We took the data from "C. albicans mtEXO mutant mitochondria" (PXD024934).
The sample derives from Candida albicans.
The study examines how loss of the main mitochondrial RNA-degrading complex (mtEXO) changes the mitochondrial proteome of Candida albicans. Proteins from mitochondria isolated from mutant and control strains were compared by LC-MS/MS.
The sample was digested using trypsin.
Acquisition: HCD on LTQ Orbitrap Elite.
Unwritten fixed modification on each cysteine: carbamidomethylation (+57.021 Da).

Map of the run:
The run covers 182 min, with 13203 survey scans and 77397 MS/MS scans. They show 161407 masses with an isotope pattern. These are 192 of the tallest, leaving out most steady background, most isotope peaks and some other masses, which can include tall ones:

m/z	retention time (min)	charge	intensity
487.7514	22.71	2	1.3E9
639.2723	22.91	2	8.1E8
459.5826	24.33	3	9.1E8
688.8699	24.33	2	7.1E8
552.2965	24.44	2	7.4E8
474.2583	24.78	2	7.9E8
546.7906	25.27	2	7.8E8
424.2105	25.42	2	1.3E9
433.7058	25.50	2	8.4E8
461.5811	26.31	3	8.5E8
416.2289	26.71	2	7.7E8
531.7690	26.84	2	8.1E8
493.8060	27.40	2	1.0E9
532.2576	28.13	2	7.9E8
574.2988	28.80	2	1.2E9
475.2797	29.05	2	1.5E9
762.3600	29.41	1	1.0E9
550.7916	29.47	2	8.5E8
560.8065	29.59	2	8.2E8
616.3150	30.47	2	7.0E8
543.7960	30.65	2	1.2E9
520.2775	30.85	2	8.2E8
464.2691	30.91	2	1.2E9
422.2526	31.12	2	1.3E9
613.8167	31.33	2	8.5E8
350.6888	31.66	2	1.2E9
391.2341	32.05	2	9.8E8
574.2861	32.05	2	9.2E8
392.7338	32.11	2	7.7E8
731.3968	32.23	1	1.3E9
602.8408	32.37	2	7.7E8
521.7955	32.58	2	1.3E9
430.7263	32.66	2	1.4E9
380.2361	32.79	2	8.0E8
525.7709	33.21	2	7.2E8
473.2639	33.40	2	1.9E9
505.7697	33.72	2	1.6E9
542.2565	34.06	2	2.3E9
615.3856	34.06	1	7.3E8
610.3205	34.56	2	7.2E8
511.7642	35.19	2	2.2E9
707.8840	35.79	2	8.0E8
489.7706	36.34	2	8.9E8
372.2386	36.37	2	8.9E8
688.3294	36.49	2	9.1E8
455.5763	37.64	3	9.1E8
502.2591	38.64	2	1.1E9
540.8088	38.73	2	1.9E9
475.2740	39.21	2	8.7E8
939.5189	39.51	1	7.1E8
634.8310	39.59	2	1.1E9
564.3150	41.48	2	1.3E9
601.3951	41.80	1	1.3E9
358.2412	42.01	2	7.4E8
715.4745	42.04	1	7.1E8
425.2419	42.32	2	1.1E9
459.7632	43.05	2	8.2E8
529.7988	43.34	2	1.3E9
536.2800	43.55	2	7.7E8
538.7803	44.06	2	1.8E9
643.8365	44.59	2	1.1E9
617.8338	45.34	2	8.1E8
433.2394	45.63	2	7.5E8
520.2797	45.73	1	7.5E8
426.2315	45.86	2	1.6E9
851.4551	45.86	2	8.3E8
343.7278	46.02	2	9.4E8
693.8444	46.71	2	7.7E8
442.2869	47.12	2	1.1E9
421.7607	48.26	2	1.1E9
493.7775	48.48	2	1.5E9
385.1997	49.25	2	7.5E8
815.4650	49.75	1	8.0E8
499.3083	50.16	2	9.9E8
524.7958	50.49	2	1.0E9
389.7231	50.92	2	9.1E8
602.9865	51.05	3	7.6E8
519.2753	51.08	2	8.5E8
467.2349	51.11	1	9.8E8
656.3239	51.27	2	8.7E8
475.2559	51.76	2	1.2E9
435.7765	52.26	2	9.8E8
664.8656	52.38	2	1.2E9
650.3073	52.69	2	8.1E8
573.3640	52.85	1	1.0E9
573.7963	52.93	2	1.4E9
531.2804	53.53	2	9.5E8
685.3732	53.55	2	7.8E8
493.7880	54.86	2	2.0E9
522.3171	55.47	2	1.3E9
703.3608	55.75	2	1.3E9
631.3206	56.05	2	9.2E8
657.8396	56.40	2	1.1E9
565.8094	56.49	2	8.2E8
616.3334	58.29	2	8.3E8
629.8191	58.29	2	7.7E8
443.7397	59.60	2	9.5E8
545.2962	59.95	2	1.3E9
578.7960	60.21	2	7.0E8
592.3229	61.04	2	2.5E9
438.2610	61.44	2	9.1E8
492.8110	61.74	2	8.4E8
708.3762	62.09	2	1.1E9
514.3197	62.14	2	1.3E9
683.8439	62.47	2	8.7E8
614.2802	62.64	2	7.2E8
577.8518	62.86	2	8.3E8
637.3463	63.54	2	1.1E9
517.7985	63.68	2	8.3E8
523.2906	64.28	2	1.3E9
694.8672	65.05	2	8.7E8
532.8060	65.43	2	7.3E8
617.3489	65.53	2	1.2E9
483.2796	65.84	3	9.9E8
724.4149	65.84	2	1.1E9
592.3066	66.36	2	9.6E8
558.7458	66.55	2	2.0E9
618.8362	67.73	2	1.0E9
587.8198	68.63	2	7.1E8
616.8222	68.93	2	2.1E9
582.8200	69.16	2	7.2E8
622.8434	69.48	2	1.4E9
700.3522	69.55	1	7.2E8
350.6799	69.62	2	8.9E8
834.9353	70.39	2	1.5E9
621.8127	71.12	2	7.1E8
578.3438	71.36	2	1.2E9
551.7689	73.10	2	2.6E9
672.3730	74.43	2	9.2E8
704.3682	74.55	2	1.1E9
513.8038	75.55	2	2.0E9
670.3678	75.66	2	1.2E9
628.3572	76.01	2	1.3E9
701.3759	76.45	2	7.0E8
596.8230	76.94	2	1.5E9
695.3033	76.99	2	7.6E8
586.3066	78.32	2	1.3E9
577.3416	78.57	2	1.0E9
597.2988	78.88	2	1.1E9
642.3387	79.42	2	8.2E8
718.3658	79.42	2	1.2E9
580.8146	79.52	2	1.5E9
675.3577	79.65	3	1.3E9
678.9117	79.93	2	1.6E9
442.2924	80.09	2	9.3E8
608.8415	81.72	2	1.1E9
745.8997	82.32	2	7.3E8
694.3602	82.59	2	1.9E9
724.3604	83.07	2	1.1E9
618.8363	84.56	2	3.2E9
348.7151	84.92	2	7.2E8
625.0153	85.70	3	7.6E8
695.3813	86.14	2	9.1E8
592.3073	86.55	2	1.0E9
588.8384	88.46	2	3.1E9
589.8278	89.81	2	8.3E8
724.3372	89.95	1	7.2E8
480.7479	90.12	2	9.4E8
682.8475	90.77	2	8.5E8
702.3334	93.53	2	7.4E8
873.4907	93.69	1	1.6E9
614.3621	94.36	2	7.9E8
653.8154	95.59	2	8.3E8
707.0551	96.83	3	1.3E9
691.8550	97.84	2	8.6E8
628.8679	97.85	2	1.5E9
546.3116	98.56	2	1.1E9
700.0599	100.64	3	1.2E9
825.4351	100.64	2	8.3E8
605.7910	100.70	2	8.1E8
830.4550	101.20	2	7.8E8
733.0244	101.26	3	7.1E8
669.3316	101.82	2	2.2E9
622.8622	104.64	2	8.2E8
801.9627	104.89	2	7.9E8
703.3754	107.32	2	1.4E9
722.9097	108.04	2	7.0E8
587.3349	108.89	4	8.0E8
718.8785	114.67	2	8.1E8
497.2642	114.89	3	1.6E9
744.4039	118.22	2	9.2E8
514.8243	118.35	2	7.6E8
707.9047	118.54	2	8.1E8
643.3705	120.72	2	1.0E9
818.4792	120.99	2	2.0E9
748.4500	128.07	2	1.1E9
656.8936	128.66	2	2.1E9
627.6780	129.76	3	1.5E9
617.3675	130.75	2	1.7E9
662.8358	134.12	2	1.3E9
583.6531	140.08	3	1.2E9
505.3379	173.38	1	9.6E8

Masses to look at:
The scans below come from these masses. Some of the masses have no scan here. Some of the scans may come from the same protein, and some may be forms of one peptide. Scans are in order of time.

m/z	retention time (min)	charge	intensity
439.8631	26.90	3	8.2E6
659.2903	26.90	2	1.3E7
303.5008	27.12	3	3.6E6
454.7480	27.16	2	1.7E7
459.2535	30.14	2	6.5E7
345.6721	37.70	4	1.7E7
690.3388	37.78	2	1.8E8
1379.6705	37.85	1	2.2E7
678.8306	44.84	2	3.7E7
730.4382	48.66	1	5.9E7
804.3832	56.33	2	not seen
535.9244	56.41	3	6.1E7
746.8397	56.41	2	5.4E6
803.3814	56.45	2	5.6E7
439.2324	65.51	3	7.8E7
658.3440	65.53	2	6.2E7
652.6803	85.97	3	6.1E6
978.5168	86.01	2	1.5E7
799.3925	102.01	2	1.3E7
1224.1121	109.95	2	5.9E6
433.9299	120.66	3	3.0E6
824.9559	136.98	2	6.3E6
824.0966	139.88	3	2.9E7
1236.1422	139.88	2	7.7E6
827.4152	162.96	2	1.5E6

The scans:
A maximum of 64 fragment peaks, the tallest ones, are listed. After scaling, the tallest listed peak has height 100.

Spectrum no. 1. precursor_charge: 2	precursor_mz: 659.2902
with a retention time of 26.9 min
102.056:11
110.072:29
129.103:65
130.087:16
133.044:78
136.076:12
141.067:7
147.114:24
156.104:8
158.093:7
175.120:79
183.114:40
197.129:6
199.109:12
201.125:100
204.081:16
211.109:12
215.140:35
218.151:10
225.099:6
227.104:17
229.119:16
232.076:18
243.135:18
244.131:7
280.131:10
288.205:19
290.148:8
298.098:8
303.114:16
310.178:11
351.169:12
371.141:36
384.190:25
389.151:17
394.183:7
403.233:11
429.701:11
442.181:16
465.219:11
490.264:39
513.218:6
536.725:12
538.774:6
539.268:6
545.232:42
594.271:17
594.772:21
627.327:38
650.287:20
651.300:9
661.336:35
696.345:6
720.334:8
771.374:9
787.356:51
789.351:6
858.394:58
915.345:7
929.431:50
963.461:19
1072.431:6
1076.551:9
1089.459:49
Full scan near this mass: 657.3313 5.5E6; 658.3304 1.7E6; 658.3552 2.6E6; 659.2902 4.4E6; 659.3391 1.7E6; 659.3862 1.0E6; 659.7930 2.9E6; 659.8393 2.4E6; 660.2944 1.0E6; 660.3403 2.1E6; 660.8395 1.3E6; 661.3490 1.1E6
Peptide: EVCAACHSLDR, probability 99%
Protein: Cytochrome b-c1 complex catalytic subunit, mitochondrial (CYT1, A0A1D8PHA3)
Annotated peaks:
- a1, 102.056
- Imm-H, 110.072
- Imm-C(cam), 133.044
- y1-NH3, 158.093
- y1, 175.120
- a2, 201.125
- internal CA-CO, 204.081
- b2-H2O, 211.109
- internal HS, 225.099
- b2, 229.119
- internal CA, 232.076
- y2, 290.148
- internal CH, 298.098
- internal CAA, 303.114
- b3-H2O, 371.141
- b3, 389.151
- y6(2+), 394.183
- y3, 403.233
- y7(2+), 429.701
- b4-H2O, 442.181
- y8(2+), 465.219
- y4, 490.264
- b5-H2O, 513.218
- y9-NH3(2+), 536.725
- y9(2+), 545.232
- y10(2+), 594.772
- y5, 627.327
- p-H2O(2+), 650.287
- y6, 787.356
- y7, 858.394
- b8, 915.345
- y8, 929.431
- y9-NH3, 1072.431
- y9, 1089.459

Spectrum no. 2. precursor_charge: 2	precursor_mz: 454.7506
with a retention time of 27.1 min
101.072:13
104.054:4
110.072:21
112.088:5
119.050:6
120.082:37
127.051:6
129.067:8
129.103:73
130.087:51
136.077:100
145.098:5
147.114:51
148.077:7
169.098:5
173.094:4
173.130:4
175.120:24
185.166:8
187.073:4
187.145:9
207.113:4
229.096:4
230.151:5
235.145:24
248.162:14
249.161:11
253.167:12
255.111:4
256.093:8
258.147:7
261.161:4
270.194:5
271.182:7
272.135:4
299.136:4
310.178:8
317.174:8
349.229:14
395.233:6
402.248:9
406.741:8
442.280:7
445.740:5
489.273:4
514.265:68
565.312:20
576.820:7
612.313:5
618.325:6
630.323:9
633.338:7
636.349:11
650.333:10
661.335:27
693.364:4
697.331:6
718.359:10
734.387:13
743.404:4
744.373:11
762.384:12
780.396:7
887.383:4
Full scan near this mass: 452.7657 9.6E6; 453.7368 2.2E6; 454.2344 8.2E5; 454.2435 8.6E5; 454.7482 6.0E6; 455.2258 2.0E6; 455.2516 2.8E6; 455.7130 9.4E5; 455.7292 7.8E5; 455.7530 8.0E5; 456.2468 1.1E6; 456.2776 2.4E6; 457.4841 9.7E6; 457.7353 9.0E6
Peptide: LREDFTK, probability 90%
Protein: RRM domain-containing protein (CAALFM_C602690CA, A0A1D8PPY6)
Annotated peaks:
- Imm-R-NH3, 112.088
- Imm-F, 120.082
- y1-H2O, 129.103
- y1-NH3, 130.087
- y1, 147.114
- y2-H2O, 230.151
- y2, 248.162
- b2-NH3, 253.167
- b2, 270.194
- y3, 395.233
- p-H2O(2+), 445.740
- b4, 514.265
- a5, 633.338
- b5, 661.335
- a6, 734.387
- b6-H2O, 744.373
- b6, 762.384

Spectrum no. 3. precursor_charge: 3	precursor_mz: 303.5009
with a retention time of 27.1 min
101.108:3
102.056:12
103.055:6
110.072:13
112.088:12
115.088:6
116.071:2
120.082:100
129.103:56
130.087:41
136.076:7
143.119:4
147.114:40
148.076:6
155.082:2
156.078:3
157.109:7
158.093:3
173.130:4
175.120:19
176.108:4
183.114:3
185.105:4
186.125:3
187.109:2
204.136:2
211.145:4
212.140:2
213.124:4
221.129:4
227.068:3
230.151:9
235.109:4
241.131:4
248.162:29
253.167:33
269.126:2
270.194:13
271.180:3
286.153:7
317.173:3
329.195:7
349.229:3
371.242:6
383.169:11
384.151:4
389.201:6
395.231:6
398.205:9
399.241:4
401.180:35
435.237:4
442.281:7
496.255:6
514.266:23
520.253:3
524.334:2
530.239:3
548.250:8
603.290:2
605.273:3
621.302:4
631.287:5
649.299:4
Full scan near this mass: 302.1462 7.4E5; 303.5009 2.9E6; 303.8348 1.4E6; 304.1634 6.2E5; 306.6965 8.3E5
The same neutral mass as scan 2, in a different charge state and at about the same time. Recurring here: scan 2's b2, b4, y1, y2 and y3.
Peptide: LREDFTK, probability 99%
Protein: RRM domain-containing protein (CAALFM_C602690CA, A0A1D8PPY6)
Annotated peaks:
- Imm-K, 101.108
- Imm-E, 102.056
- Imm-R-NH3, 112.088
- y2-NH3(2+), 116.071
- Imm-F, 120.082
- y1-H2O, 129.103
- y1-NH3, 130.087
- y1, 147.114
- y2-H2O, 230.151
- y2, 248.162
- b2-NH3, 253.167
- b2, 270.194
- internal RE, 286.153
- a3, 371.242
- internal RED-H2O, 383.169
- y6-H2O(2+), 389.201
- y3, 395.231
- y6(2+), 398.205
- b3, 399.241
- internal RED, 401.180
- b4-H2O, 496.255
- b4, 514.266
- internal REDF, 548.250

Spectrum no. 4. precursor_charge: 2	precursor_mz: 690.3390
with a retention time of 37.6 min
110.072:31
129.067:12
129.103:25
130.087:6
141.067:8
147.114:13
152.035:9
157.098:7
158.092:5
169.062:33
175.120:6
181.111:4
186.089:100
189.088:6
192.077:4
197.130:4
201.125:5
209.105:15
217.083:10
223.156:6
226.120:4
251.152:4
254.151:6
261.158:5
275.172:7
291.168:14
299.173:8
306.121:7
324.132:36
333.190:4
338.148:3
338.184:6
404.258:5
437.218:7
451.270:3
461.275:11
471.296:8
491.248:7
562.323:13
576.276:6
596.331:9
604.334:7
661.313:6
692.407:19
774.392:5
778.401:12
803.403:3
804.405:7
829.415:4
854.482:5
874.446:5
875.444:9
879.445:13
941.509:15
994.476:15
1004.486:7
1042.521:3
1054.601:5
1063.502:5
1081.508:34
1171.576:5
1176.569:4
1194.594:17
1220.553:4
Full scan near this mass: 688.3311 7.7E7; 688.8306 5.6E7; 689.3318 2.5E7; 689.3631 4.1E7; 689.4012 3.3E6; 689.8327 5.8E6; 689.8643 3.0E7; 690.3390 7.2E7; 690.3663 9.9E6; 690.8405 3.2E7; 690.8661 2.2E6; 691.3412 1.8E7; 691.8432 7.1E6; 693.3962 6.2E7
Peptide: GQLSDTSETGLGSK, probability 99%
Protein: Endoplasmic reticulum chaperone BIP (KAR2, A0A1D8PG96)
Annotated peaks:
- y1-H2O, 129.103
- y1-NH3, 130.087
- y1, 147.114
- a2, 158.092
- b2-NH3, 169.062
- b2, 186.089
- internal TS, 189.088
- internal LS, 201.125
- internal DT, 217.083
- y3, 291.168
- b3, 299.173
- y5, 461.275
- y6, 562.323
- y8, 778.401
- y9, 879.445
- y10, 994.476
- y11-H2O, 1063.502
- y11, 1081.508
- y12, 1194.594
Looks chimeric with: DAHISHIISEGAK [z=2] - y3 275.172, b3 324.132, b4 437.218, y5 491.248, y6 604.334, b6 661.313, b7 774.392, y8 854.482, y9 941.509, y10 1054.601

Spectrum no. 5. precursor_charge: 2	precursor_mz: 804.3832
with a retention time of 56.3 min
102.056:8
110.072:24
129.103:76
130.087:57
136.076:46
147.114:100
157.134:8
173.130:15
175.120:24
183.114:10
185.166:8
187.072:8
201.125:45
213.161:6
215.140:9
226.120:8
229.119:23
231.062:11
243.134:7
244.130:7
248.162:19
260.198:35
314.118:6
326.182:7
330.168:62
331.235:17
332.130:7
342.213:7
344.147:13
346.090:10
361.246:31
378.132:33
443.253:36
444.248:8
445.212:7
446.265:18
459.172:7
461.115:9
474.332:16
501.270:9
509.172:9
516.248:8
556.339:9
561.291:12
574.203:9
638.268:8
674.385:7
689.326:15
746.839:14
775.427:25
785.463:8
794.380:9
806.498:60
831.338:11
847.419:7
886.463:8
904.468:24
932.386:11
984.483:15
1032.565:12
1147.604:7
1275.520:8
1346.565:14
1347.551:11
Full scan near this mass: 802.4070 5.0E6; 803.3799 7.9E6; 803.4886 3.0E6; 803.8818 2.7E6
Peptide: LDDDDKETLDDAIK with an M+2 precursor, probability 99%
Protein: Endoplasmic reticulum chaperone BIP (KAR2, A0A1D8PG96)
Annotated peaks:
- Imm-E, 102.056
- y1-H2O, 129.103
- y1-NH3, 130.087
- y1, 147.114
- internal DA, 187.072
- a2, 201.125
- internal TL, 215.140
- b2, 229.119
- internal DD, 231.062
- internal DK, 244.130
- y2, 260.198
- internal TLD, 330.168
- y3, 331.235
- b3, 344.147
- internal DDD, 346.090
- y4, 446.265
- b4, 459.172
- internal DDDD, 461.115
- y5, 561.291
- b5, 574.203
- b11(2+), 638.268
- y6, 674.385
- y12(2+), 689.326
- y13(2+), 746.839
- y7, 775.427
- p-H2O(2+), 794.380
- b7, 831.338
- y8-H2O, 886.463
- y8, 904.468
- b8, 932.386
- y9, 1032.565
- y10, 1147.604
- b11, 1275.520
- b12, 1346.565

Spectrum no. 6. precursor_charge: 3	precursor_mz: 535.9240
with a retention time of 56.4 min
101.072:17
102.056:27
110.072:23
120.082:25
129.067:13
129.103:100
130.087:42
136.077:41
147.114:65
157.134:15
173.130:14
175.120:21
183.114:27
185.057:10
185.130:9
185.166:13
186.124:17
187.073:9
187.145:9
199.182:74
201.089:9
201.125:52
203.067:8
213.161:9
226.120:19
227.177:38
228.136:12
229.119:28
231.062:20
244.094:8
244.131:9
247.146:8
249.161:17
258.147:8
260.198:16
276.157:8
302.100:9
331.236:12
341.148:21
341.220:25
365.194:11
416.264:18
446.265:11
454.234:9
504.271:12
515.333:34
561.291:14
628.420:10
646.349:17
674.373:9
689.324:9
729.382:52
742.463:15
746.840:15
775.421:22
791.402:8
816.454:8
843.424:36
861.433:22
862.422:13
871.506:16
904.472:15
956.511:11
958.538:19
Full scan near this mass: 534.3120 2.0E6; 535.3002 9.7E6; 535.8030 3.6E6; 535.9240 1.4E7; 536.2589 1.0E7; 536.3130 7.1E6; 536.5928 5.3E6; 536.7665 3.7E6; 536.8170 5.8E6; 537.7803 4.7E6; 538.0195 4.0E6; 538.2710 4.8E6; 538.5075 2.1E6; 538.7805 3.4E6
Peptide: LDDDDKETLDDAIK, probability 99%
Protein: Endoplasmic reticulum chaperone BIP (KAR2, A0A1D8PG96)
Annotated peaks:
- Imm-E, 102.056
- y1-H2O, 129.103
- y1-NH3, 130.087
- y1, 147.114
- a2, 201.125
- b2, 229.119
- y2, 260.198
- internal DDA, 302.100
- y3, 331.236
- y4, 446.265
- y5, 561.291
- y6, 674.373
- y12(2+), 689.324
- y13(2+), 746.840
- y7, 775.421
- y8, 904.472
Looks chimeric with: ILNPQDIEK [z=2] - b2 227.177, y2 276.157, b3 341.220, y4 504.271, y6 729.382, y7 843.424, y8 956.511

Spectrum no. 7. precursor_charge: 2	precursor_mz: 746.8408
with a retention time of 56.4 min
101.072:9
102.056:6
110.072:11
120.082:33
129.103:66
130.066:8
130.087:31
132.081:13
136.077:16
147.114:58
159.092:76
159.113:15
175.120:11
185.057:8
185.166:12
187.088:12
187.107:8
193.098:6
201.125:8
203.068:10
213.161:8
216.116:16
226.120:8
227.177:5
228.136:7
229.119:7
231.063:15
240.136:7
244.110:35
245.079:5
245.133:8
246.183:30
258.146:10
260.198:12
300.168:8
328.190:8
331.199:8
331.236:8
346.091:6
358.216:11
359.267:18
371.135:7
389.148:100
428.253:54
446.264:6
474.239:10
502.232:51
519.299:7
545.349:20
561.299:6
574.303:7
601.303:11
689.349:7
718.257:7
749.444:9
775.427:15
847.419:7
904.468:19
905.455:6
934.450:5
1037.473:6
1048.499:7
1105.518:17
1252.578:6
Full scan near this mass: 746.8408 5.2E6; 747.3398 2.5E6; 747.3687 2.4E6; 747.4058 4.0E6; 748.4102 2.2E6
Against scan 6, the neutral mass is about 113.08 Da lighter. The two peak together, so the shorter may have broken off the longer in the ion source. Recurring here: scan 6's y1, y2, y3, y4, y7 and y8.
Peptide: DDDDKETLDDAIK, probability 99%
Protein: Endoplasmic reticulum chaperone BIP (KAR2, A0A1D8PG96)
Annotated peaks:
- Imm-E, 102.056
- y1-H2O, 129.103
- y1-NH3, 130.087
- y1, 147.114
- a2, 203.068
- b2, 231.063
- y2, 260.198
- y3, 331.236
- b3, 346.091
- y4-H2O, 428.253
- y4, 446.264
- y10(2+), 574.303
- b6, 718.257
- y7, 775.427
- y8, 904.468

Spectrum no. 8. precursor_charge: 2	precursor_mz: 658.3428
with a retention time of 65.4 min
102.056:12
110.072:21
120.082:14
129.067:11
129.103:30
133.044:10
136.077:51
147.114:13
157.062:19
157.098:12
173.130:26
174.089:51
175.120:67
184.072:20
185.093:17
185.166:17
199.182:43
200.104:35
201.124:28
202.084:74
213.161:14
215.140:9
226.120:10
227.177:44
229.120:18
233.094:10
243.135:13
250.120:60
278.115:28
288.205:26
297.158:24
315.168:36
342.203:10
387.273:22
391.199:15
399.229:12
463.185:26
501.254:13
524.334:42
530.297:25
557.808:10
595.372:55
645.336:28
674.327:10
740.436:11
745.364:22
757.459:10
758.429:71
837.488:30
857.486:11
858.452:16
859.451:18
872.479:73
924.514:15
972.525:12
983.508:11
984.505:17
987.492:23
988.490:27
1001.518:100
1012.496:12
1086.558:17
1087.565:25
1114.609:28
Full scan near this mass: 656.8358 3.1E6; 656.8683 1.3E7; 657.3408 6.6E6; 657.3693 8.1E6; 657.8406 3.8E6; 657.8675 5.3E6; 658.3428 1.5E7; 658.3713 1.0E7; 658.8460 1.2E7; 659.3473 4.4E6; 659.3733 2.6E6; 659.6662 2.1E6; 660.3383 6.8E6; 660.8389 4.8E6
Peptide: NSLENYAHVLR, probability 99%
Protein: Endoplasmic reticulum chaperone BIP (KAR2, A0A1D8PG96)
Annotated peaks:
- Imm-E, 102.056
- Imm-H, 110.072
- Imm-Y, 136.077
- internal SL-CO, 173.130
- a2, 174.089
- y1, 175.120
- b2-H2O, 184.072
- internal VL-CO, 185.166
- internal SL, 201.124
- b2, 202.084
- internal VL, 213.161
- internal LE-CO, 215.140
- internal LE, 243.135
- internal NY-CO, 250.120
- internal NY, 278.115
- y2, 288.205
- b3-H2O, 297.158
- b3, 315.168
- y3, 387.273
- y4, 524.334
- y9(2+), 557.808
- y5, 595.372
- y6, 758.429
- y7, 872.479
- y8-H2O, 983.508
- y8-NH3, 984.505
- y8, 1001.518
- y9, 1114.609

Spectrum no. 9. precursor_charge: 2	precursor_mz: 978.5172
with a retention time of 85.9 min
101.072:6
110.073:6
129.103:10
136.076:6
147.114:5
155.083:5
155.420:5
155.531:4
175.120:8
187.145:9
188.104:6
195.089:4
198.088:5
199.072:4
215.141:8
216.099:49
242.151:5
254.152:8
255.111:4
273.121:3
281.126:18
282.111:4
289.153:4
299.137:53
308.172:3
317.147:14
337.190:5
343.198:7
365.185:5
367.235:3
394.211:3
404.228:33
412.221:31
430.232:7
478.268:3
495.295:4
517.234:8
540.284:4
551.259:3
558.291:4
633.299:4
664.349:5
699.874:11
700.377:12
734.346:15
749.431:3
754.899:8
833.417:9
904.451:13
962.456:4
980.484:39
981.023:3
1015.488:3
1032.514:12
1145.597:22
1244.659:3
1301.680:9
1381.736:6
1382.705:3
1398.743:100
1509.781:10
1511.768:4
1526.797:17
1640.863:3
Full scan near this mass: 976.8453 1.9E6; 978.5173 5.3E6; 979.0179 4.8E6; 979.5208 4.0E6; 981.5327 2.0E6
Peptide: NTTIQPGVLQAVTNDGATR, probability 99%
Protein: RRM domain-containing protein (CAALFM_C602690CA, A0A1D8PPY6)
Annotated peaks:
- Imm-Q, 101.072
- internal PG, 155.083
- y1, 175.120
- internal TI-CO, 187.145
- a2, 188.104
- b2-H2O, 198.088
- b2-NH3, 199.072
- internal TI, 215.141
- b2, 216.099
- internal IQ, 242.151
- internal PGV, 254.152
- a3, 289.153
- b3-H2O, 299.137
- b3, 317.147
- internal TIQ, 343.198
- internal PGVL, 367.235
- y4, 404.228
- b4-H2O, 412.221
- b4, 430.232
- internal PGVLQ, 495.295
- b5-H2O, 540.284
- b5, 558.291
- y6, 633.299
- y14(2+), 699.874
- y14(2+) isotope, 700.377
- y7, 734.346
- y15-H2O(2+), 754.899
- y8, 833.417
- y9, 904.451
- y10-NH3, 1015.488
- y10, 1032.514
- y11, 1145.597
- y12, 1244.659
- y13, 1301.680
- y14, 1398.743
- y15-NH3, 1509.781
- y15, 1526.797

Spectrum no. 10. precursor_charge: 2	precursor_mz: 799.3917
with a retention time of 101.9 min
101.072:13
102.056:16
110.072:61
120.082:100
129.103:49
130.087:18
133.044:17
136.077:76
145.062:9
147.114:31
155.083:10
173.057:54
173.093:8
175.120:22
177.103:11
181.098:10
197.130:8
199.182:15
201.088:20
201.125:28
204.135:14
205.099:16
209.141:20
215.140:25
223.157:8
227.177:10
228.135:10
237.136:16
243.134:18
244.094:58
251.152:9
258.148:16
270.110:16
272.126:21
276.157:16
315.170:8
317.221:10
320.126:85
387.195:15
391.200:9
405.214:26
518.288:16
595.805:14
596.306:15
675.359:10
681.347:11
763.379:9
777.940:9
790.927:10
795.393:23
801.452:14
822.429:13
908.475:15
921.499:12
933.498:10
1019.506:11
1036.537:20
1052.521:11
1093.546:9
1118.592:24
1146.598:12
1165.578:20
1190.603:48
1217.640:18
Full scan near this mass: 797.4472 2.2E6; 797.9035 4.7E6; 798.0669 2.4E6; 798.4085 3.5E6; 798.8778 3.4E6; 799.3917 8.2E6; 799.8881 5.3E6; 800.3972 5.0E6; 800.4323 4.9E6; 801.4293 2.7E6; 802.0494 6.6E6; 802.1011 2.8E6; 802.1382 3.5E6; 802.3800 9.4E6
Peptide: FGDIEQINYLEEK, probability 99%
Protein: RRM domain-containing protein (CAALFM_C602690CA, A0A1D8PPY6)
Annotated peaks:
- Imm-Q, 101.072
- Imm-E, 102.056
- Imm-F, 120.082
- y1-H2O, 129.103
- y1-NH3, 130.087
- Imm-Y, 136.077
- y1, 147.114
- a2, 177.103
- b2, 205.099
- y2-H2O, 258.148
- y2, 276.157
- b3, 320.126
- internal INY, 391.200
- y4, 518.288
- y5, 681.347
- y6, 795.393
- y7, 908.475
- y8-NH3, 1019.506
- y8, 1036.537
- y9, 1165.578

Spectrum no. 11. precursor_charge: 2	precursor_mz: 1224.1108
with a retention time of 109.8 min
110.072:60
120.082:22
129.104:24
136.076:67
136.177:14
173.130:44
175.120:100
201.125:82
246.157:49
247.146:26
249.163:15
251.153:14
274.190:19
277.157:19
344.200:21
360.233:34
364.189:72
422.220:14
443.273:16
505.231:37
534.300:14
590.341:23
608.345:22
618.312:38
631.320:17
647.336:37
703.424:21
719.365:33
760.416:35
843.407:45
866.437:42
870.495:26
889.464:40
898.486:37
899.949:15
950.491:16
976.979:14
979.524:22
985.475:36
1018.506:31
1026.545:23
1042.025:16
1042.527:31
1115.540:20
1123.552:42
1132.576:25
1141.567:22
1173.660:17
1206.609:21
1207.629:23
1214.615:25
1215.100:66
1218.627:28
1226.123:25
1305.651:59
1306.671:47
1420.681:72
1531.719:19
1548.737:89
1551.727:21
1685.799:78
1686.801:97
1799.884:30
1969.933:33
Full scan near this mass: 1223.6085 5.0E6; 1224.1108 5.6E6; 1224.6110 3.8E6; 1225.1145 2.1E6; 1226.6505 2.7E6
Peptide: TVYLGNLHQDSSIEEICNVVR with an M+1 precursor, probability 99%
Protein: RRM domain-containing protein (CAALFM_C602690CA, A0A1D8PPY6)
Annotated peaks:
- Imm-H, 110.072
- Imm-Y, 136.076
- a2, 173.130
- y1, 175.120
- b2, 201.125
- internal YL-CO, 249.163
- internal LH, 251.153
- y2, 274.190
- internal YL, 277.157
- b3, 364.189
- internal GNLH, 422.220
- b5, 534.300
- b6-NH3, 631.320
- y5, 647.336
- y6, 760.416
- y14(2+), 843.407
- a8, 870.495
- y7, 889.464
- b8, 898.486
- y15(2+), 899.949
- y17-NH3(2+), 976.979
- y17(2+), 985.475
- y8, 1018.506
- b9, 1026.545
- y18(2+), 1042.025
- y18(2+) isotope, 1042.527
- y19(2+), 1123.552
- b10, 1141.567
- p-H2O(2+), 1214.615
- p-NH3(2+), 1215.100
- y10, 1218.627
- y11, 1305.651
- y12, 1420.681
- y13-NH3, 1531.719
- y13, 1548.737
- y14, 1685.799
- b15, 1686.801
- b16, 1799.884
- y17, 1969.933

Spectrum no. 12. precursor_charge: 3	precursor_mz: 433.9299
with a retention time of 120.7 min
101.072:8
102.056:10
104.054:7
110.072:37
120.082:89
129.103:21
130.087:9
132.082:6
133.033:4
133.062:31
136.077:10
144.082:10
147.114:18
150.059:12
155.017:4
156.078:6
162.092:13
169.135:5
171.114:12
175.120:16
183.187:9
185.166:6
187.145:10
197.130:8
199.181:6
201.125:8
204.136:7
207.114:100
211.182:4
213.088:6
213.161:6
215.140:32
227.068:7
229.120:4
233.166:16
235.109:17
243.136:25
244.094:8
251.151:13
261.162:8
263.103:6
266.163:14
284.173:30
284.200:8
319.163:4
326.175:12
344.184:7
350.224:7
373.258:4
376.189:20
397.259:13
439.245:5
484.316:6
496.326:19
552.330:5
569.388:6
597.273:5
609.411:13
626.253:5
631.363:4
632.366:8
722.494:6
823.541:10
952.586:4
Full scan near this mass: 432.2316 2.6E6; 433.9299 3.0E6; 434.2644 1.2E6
Peptide: SFLETLIVLHK, probability 99%
Protein: Phosphoribosylformylglycinamidine synthase (ADE6, Q59MZ5)
Annotated peaks:
- Imm-E, 102.056
- Imm-H, 110.072
- Imm-F, 120.082
- y1-H2O, 129.103
- y1-NH3, 130.087
- y1, 147.114
- internal IV-CO, 185.166
- internal TL-CO, 187.145
- internal TL-H2O, 197.130
- a2, 207.114
- internal IV, 213.161
- internal TL, 215.140
- internal FL-CO, 233.166
- b2, 235.109
- internal LE, 243.136
- internal LH, 251.151
- internal FL, 261.162
- y2-H2O, 266.163
- y2, 284.173
- internal LET-H2O, 326.175
- internal LET, 344.184
- y3, 397.259
- y4, 496.326
- y5, 609.411
- y6, 722.494
- y7, 823.541
- y8, 952.586

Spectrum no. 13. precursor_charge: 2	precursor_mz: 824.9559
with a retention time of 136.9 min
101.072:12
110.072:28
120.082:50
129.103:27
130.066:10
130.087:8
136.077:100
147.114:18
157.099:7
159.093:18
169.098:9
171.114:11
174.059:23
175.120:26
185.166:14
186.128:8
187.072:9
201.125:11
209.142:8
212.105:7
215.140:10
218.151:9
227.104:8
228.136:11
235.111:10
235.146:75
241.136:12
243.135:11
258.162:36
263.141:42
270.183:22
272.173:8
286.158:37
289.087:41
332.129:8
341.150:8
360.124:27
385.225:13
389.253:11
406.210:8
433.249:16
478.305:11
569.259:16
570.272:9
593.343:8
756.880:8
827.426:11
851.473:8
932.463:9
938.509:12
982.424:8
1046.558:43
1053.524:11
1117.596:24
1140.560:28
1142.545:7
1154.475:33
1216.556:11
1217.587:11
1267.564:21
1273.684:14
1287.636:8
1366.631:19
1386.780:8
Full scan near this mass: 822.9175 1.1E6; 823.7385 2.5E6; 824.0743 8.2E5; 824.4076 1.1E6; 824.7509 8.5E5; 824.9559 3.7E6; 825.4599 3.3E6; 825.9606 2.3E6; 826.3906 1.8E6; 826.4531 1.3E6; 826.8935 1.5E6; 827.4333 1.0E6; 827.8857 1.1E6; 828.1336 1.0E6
Peptide: YVLGVAPENLDLFAK, probability 99%
Protein: Phosphoribosylformylglycinamidine synthase (ADE6, Q59MZ5)
Annotated peaks:
- Imm-F, 120.082
- y1-H2O, 129.103
- y1-NH3, 130.087
- Imm-Y, 136.077
- y1, 147.114
- y2-NH3, 201.125
- y2, 218.151
- internal GVA, 228.136
- a2, 235.146
- b2, 263.141
- internal VLG, 270.183
- internal PEN, 341.150
- b4, 433.249
- y4, 478.305
- internal PENLD, 569.259
- y9, 1046.558
- y10, 1117.596
- y12, 1273.684
- y13, 1386.780

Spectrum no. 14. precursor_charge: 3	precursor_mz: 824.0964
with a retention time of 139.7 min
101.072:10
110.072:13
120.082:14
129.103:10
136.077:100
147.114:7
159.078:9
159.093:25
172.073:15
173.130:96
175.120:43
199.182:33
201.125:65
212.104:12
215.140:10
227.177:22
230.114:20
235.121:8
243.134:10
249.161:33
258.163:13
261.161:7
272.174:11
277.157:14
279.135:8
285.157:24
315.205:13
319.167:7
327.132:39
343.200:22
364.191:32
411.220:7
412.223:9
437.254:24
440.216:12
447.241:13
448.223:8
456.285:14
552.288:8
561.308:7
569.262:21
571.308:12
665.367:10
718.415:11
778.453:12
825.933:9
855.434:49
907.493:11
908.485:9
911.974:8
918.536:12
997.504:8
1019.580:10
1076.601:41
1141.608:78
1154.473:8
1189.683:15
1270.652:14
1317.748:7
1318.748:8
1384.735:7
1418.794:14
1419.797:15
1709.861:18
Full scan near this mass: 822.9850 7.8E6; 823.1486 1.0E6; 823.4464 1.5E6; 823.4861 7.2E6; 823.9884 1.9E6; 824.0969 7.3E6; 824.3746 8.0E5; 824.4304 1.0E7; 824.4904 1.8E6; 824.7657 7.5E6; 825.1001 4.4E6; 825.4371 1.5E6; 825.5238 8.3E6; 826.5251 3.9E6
Peptide: TVYLGNLPNDLEPHELLDYVR, probability 99%
Protein: RRM domain-containing protein (CAALFM_C602690CA, A0A1D8PPY6)
Annotated peaks:
- Imm-H, 110.072
- Imm-Y, 136.077
- internal GN, 172.073
- a2, 173.130
- y1, 175.120
- internal LL-CO, 199.182
- b2, 201.125
- internal PN, 212.104
- internal LE-CO, 215.140
- internal LL, 227.177
- internal PH, 235.121
- internal LE, 243.134
- internal YL-CO, 249.161
- internal YL, 277.157
- internal LGN, 285.157
- internal PND, 327.132
- b3, 364.191
- y3, 437.254
- internal LPND, 440.216
- internal YLGN, 448.223
- internal PNDLE, 569.262
- y9(2+), 571.308
- y5, 665.367
- y6, 778.453
- y14(2+), 855.434
- y7, 907.493
- y15(2+), 911.974
- y17(2+), 997.504
- y9, 1141.608
- y10, 1270.652
- y14, 1709.861

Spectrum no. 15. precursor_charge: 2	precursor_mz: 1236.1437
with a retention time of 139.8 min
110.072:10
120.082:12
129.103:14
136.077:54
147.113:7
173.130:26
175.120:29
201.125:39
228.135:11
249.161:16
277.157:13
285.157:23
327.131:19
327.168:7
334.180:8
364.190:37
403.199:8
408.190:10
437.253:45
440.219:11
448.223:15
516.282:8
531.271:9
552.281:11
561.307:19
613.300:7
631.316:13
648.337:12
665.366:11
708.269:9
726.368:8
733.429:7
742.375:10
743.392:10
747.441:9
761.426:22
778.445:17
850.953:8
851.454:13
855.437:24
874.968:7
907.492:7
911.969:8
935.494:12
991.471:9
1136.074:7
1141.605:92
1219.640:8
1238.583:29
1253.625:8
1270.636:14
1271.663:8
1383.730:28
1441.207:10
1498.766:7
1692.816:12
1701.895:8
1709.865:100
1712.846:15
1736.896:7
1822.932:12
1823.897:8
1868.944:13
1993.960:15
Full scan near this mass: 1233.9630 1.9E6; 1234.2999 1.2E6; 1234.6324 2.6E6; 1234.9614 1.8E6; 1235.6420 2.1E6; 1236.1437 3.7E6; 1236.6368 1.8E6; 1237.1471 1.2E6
Peptide: TVYLGNLPNDLEPHELLDYVR with an M+1 precursor, probability 99%
Protein: RRM domain-containing protein (CAALFM_C602690CA, A0A1D8PPY6)
Annotated peaks:
- Imm-H, 110.072
- Imm-Y, 136.077
- a2, 173.130
- y1, 175.120
- b2, 201.125
- internal NL, 228.135
- internal YL-CO, 249.161
- internal YL, 277.157
- internal LGN, 285.157
- internal PND, 327.131
- internal YLG, 334.180
- b3, 364.190
- y3, 437.253
- internal LPND, 440.219
- internal YLGN, 448.223
- b5-H2O, 516.282
- y4, 552.281
- b6-NH3, 631.316
- b6, 648.337
- y5, 665.366
- a7, 733.429
- b7, 761.426
- y6, 778.445
- y14(2+), 855.437
- y7, 907.492
- y15(2+), 911.969
- y9, 1141.605
- y10-NH3, 1253.625
- y10, 1270.636
- y11, 1383.730
- y12, 1498.766
- b15, 1692.816
- y14, 1709.865
- y15, 1822.932

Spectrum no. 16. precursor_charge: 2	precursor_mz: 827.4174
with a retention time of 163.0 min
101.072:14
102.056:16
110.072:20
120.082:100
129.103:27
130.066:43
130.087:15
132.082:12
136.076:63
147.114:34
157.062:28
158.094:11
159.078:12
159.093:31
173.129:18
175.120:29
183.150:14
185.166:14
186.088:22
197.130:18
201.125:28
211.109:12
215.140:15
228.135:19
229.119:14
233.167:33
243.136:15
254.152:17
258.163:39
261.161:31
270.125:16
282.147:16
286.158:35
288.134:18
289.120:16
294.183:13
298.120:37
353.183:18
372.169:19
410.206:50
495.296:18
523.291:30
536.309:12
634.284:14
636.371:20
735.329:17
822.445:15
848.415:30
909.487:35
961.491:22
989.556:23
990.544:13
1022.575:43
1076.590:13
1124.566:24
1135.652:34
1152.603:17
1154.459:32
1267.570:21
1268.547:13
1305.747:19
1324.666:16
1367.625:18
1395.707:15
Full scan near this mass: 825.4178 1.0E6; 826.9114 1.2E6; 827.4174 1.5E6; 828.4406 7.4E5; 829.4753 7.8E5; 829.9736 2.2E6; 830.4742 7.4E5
Peptide: EWGQYGPWIELFK with an M+1 precursor, probability 70%
Protein: Phosphoribosylformylglycinamidine synthase (ADE6, Q59MZ5), if the peptide is right
Annotated peaks:
- Imm-Q, 101.072
- a1, 102.056
- Imm-F, 120.082
- y1-H2O, 129.103
- y1-NH3, 130.087
- Imm-Y, 136.076
- y1, 147.114
- Imm-W, 159.093
- a2, 288.134
- y2, 294.183
- b2-H2O, 298.120
- internal WGQ, 372.169
- y4, 536.309
- y8, 989.556
- y9, 1152.603

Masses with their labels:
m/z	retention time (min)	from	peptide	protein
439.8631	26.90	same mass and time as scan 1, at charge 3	EVCAACHSLDR	CYT1
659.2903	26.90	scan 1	EVCAACHSLDR	CYT1
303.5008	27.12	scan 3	LREDFTK	RRM domain-containing protein (A0A1D8PPY6)
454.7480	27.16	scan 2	LREDFTK	RRM domain-containing protein (A0A1D8PPY6)
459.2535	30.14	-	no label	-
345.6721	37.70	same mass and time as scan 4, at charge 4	GQLSDTSETGLGSK	KAR2
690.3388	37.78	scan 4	GQLSDTSETGLGSK	KAR2
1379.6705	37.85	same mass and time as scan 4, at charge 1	GQLSDTSETGLGSK	KAR2
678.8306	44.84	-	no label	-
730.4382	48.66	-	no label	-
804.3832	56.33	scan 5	LDDDDKETLDDAIK with an M+2 precursor	KAR2
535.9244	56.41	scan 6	LDDDDKETLDDAIK	KAR2
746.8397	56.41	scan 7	DDDDKETLDDAIK	KAR2
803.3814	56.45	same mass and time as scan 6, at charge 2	LDDDDKETLDDAIK	KAR2
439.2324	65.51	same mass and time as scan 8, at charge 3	NSLENYAHVLR	KAR2
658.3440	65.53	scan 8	NSLENYAHVLR	KAR2
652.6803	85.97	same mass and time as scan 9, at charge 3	NTTIQPGVLQAVTNDGATR	RRM domain-containing protein (A0A1D8PPY6)
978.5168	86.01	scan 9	NTTIQPGVLQAVTNDGATR	RRM domain-containing protein (A0A1D8PPY6)
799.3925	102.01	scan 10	FGDIEQINYLEEK	RRM domain-containing protein (A0A1D8PPY6)
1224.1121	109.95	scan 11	TVYLGNLHQDSSIEEICNVVR with an M+1 precursor	RRM domain-containing protein (A0A1D8PPY6)
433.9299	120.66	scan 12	SFLETLIVLHK	ADE6
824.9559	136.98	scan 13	YVLGVAPENLDLFAK	ADE6
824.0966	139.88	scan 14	TVYLGNLPNDLEPHELLDYVR	RRM domain-containing protein (A0A1D8PPY6)
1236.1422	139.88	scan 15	TVYLGNLPNDLEPHELLDYVR with an M+1 precursor	RRM domain-containing protein (A0A1D8PPY6)
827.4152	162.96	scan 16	EWGQYGPWIELFK with an M+1 precursor (uncertain)	ADE6, if the peptide is right

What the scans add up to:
- Scans 2, 3, 9, 10, 11, 14 and 15: 5 peptides of RRM domain-containing protein (CAALFM_C602690CA, A0A1D8PPY6). These scans cover residues 162-182, 234-252, 384-404 and 492-511 of its 644 residues.
- Scans 4, 5, 6, 7 and 8: 4 peptides of Endoplasmic reticulum chaperone BIP (KAR2, A0A1D8PG96). These scans cover residues 582-620 of its 687 residues.
- Scans 12 and 13: 2 peptides of Phosphoribosylformylglycinamidine synthase (ADE6, Q59MZ5). These scans cover residues 608-622 and 932-942 of its 1370 residues. Scan 16 may belong here too.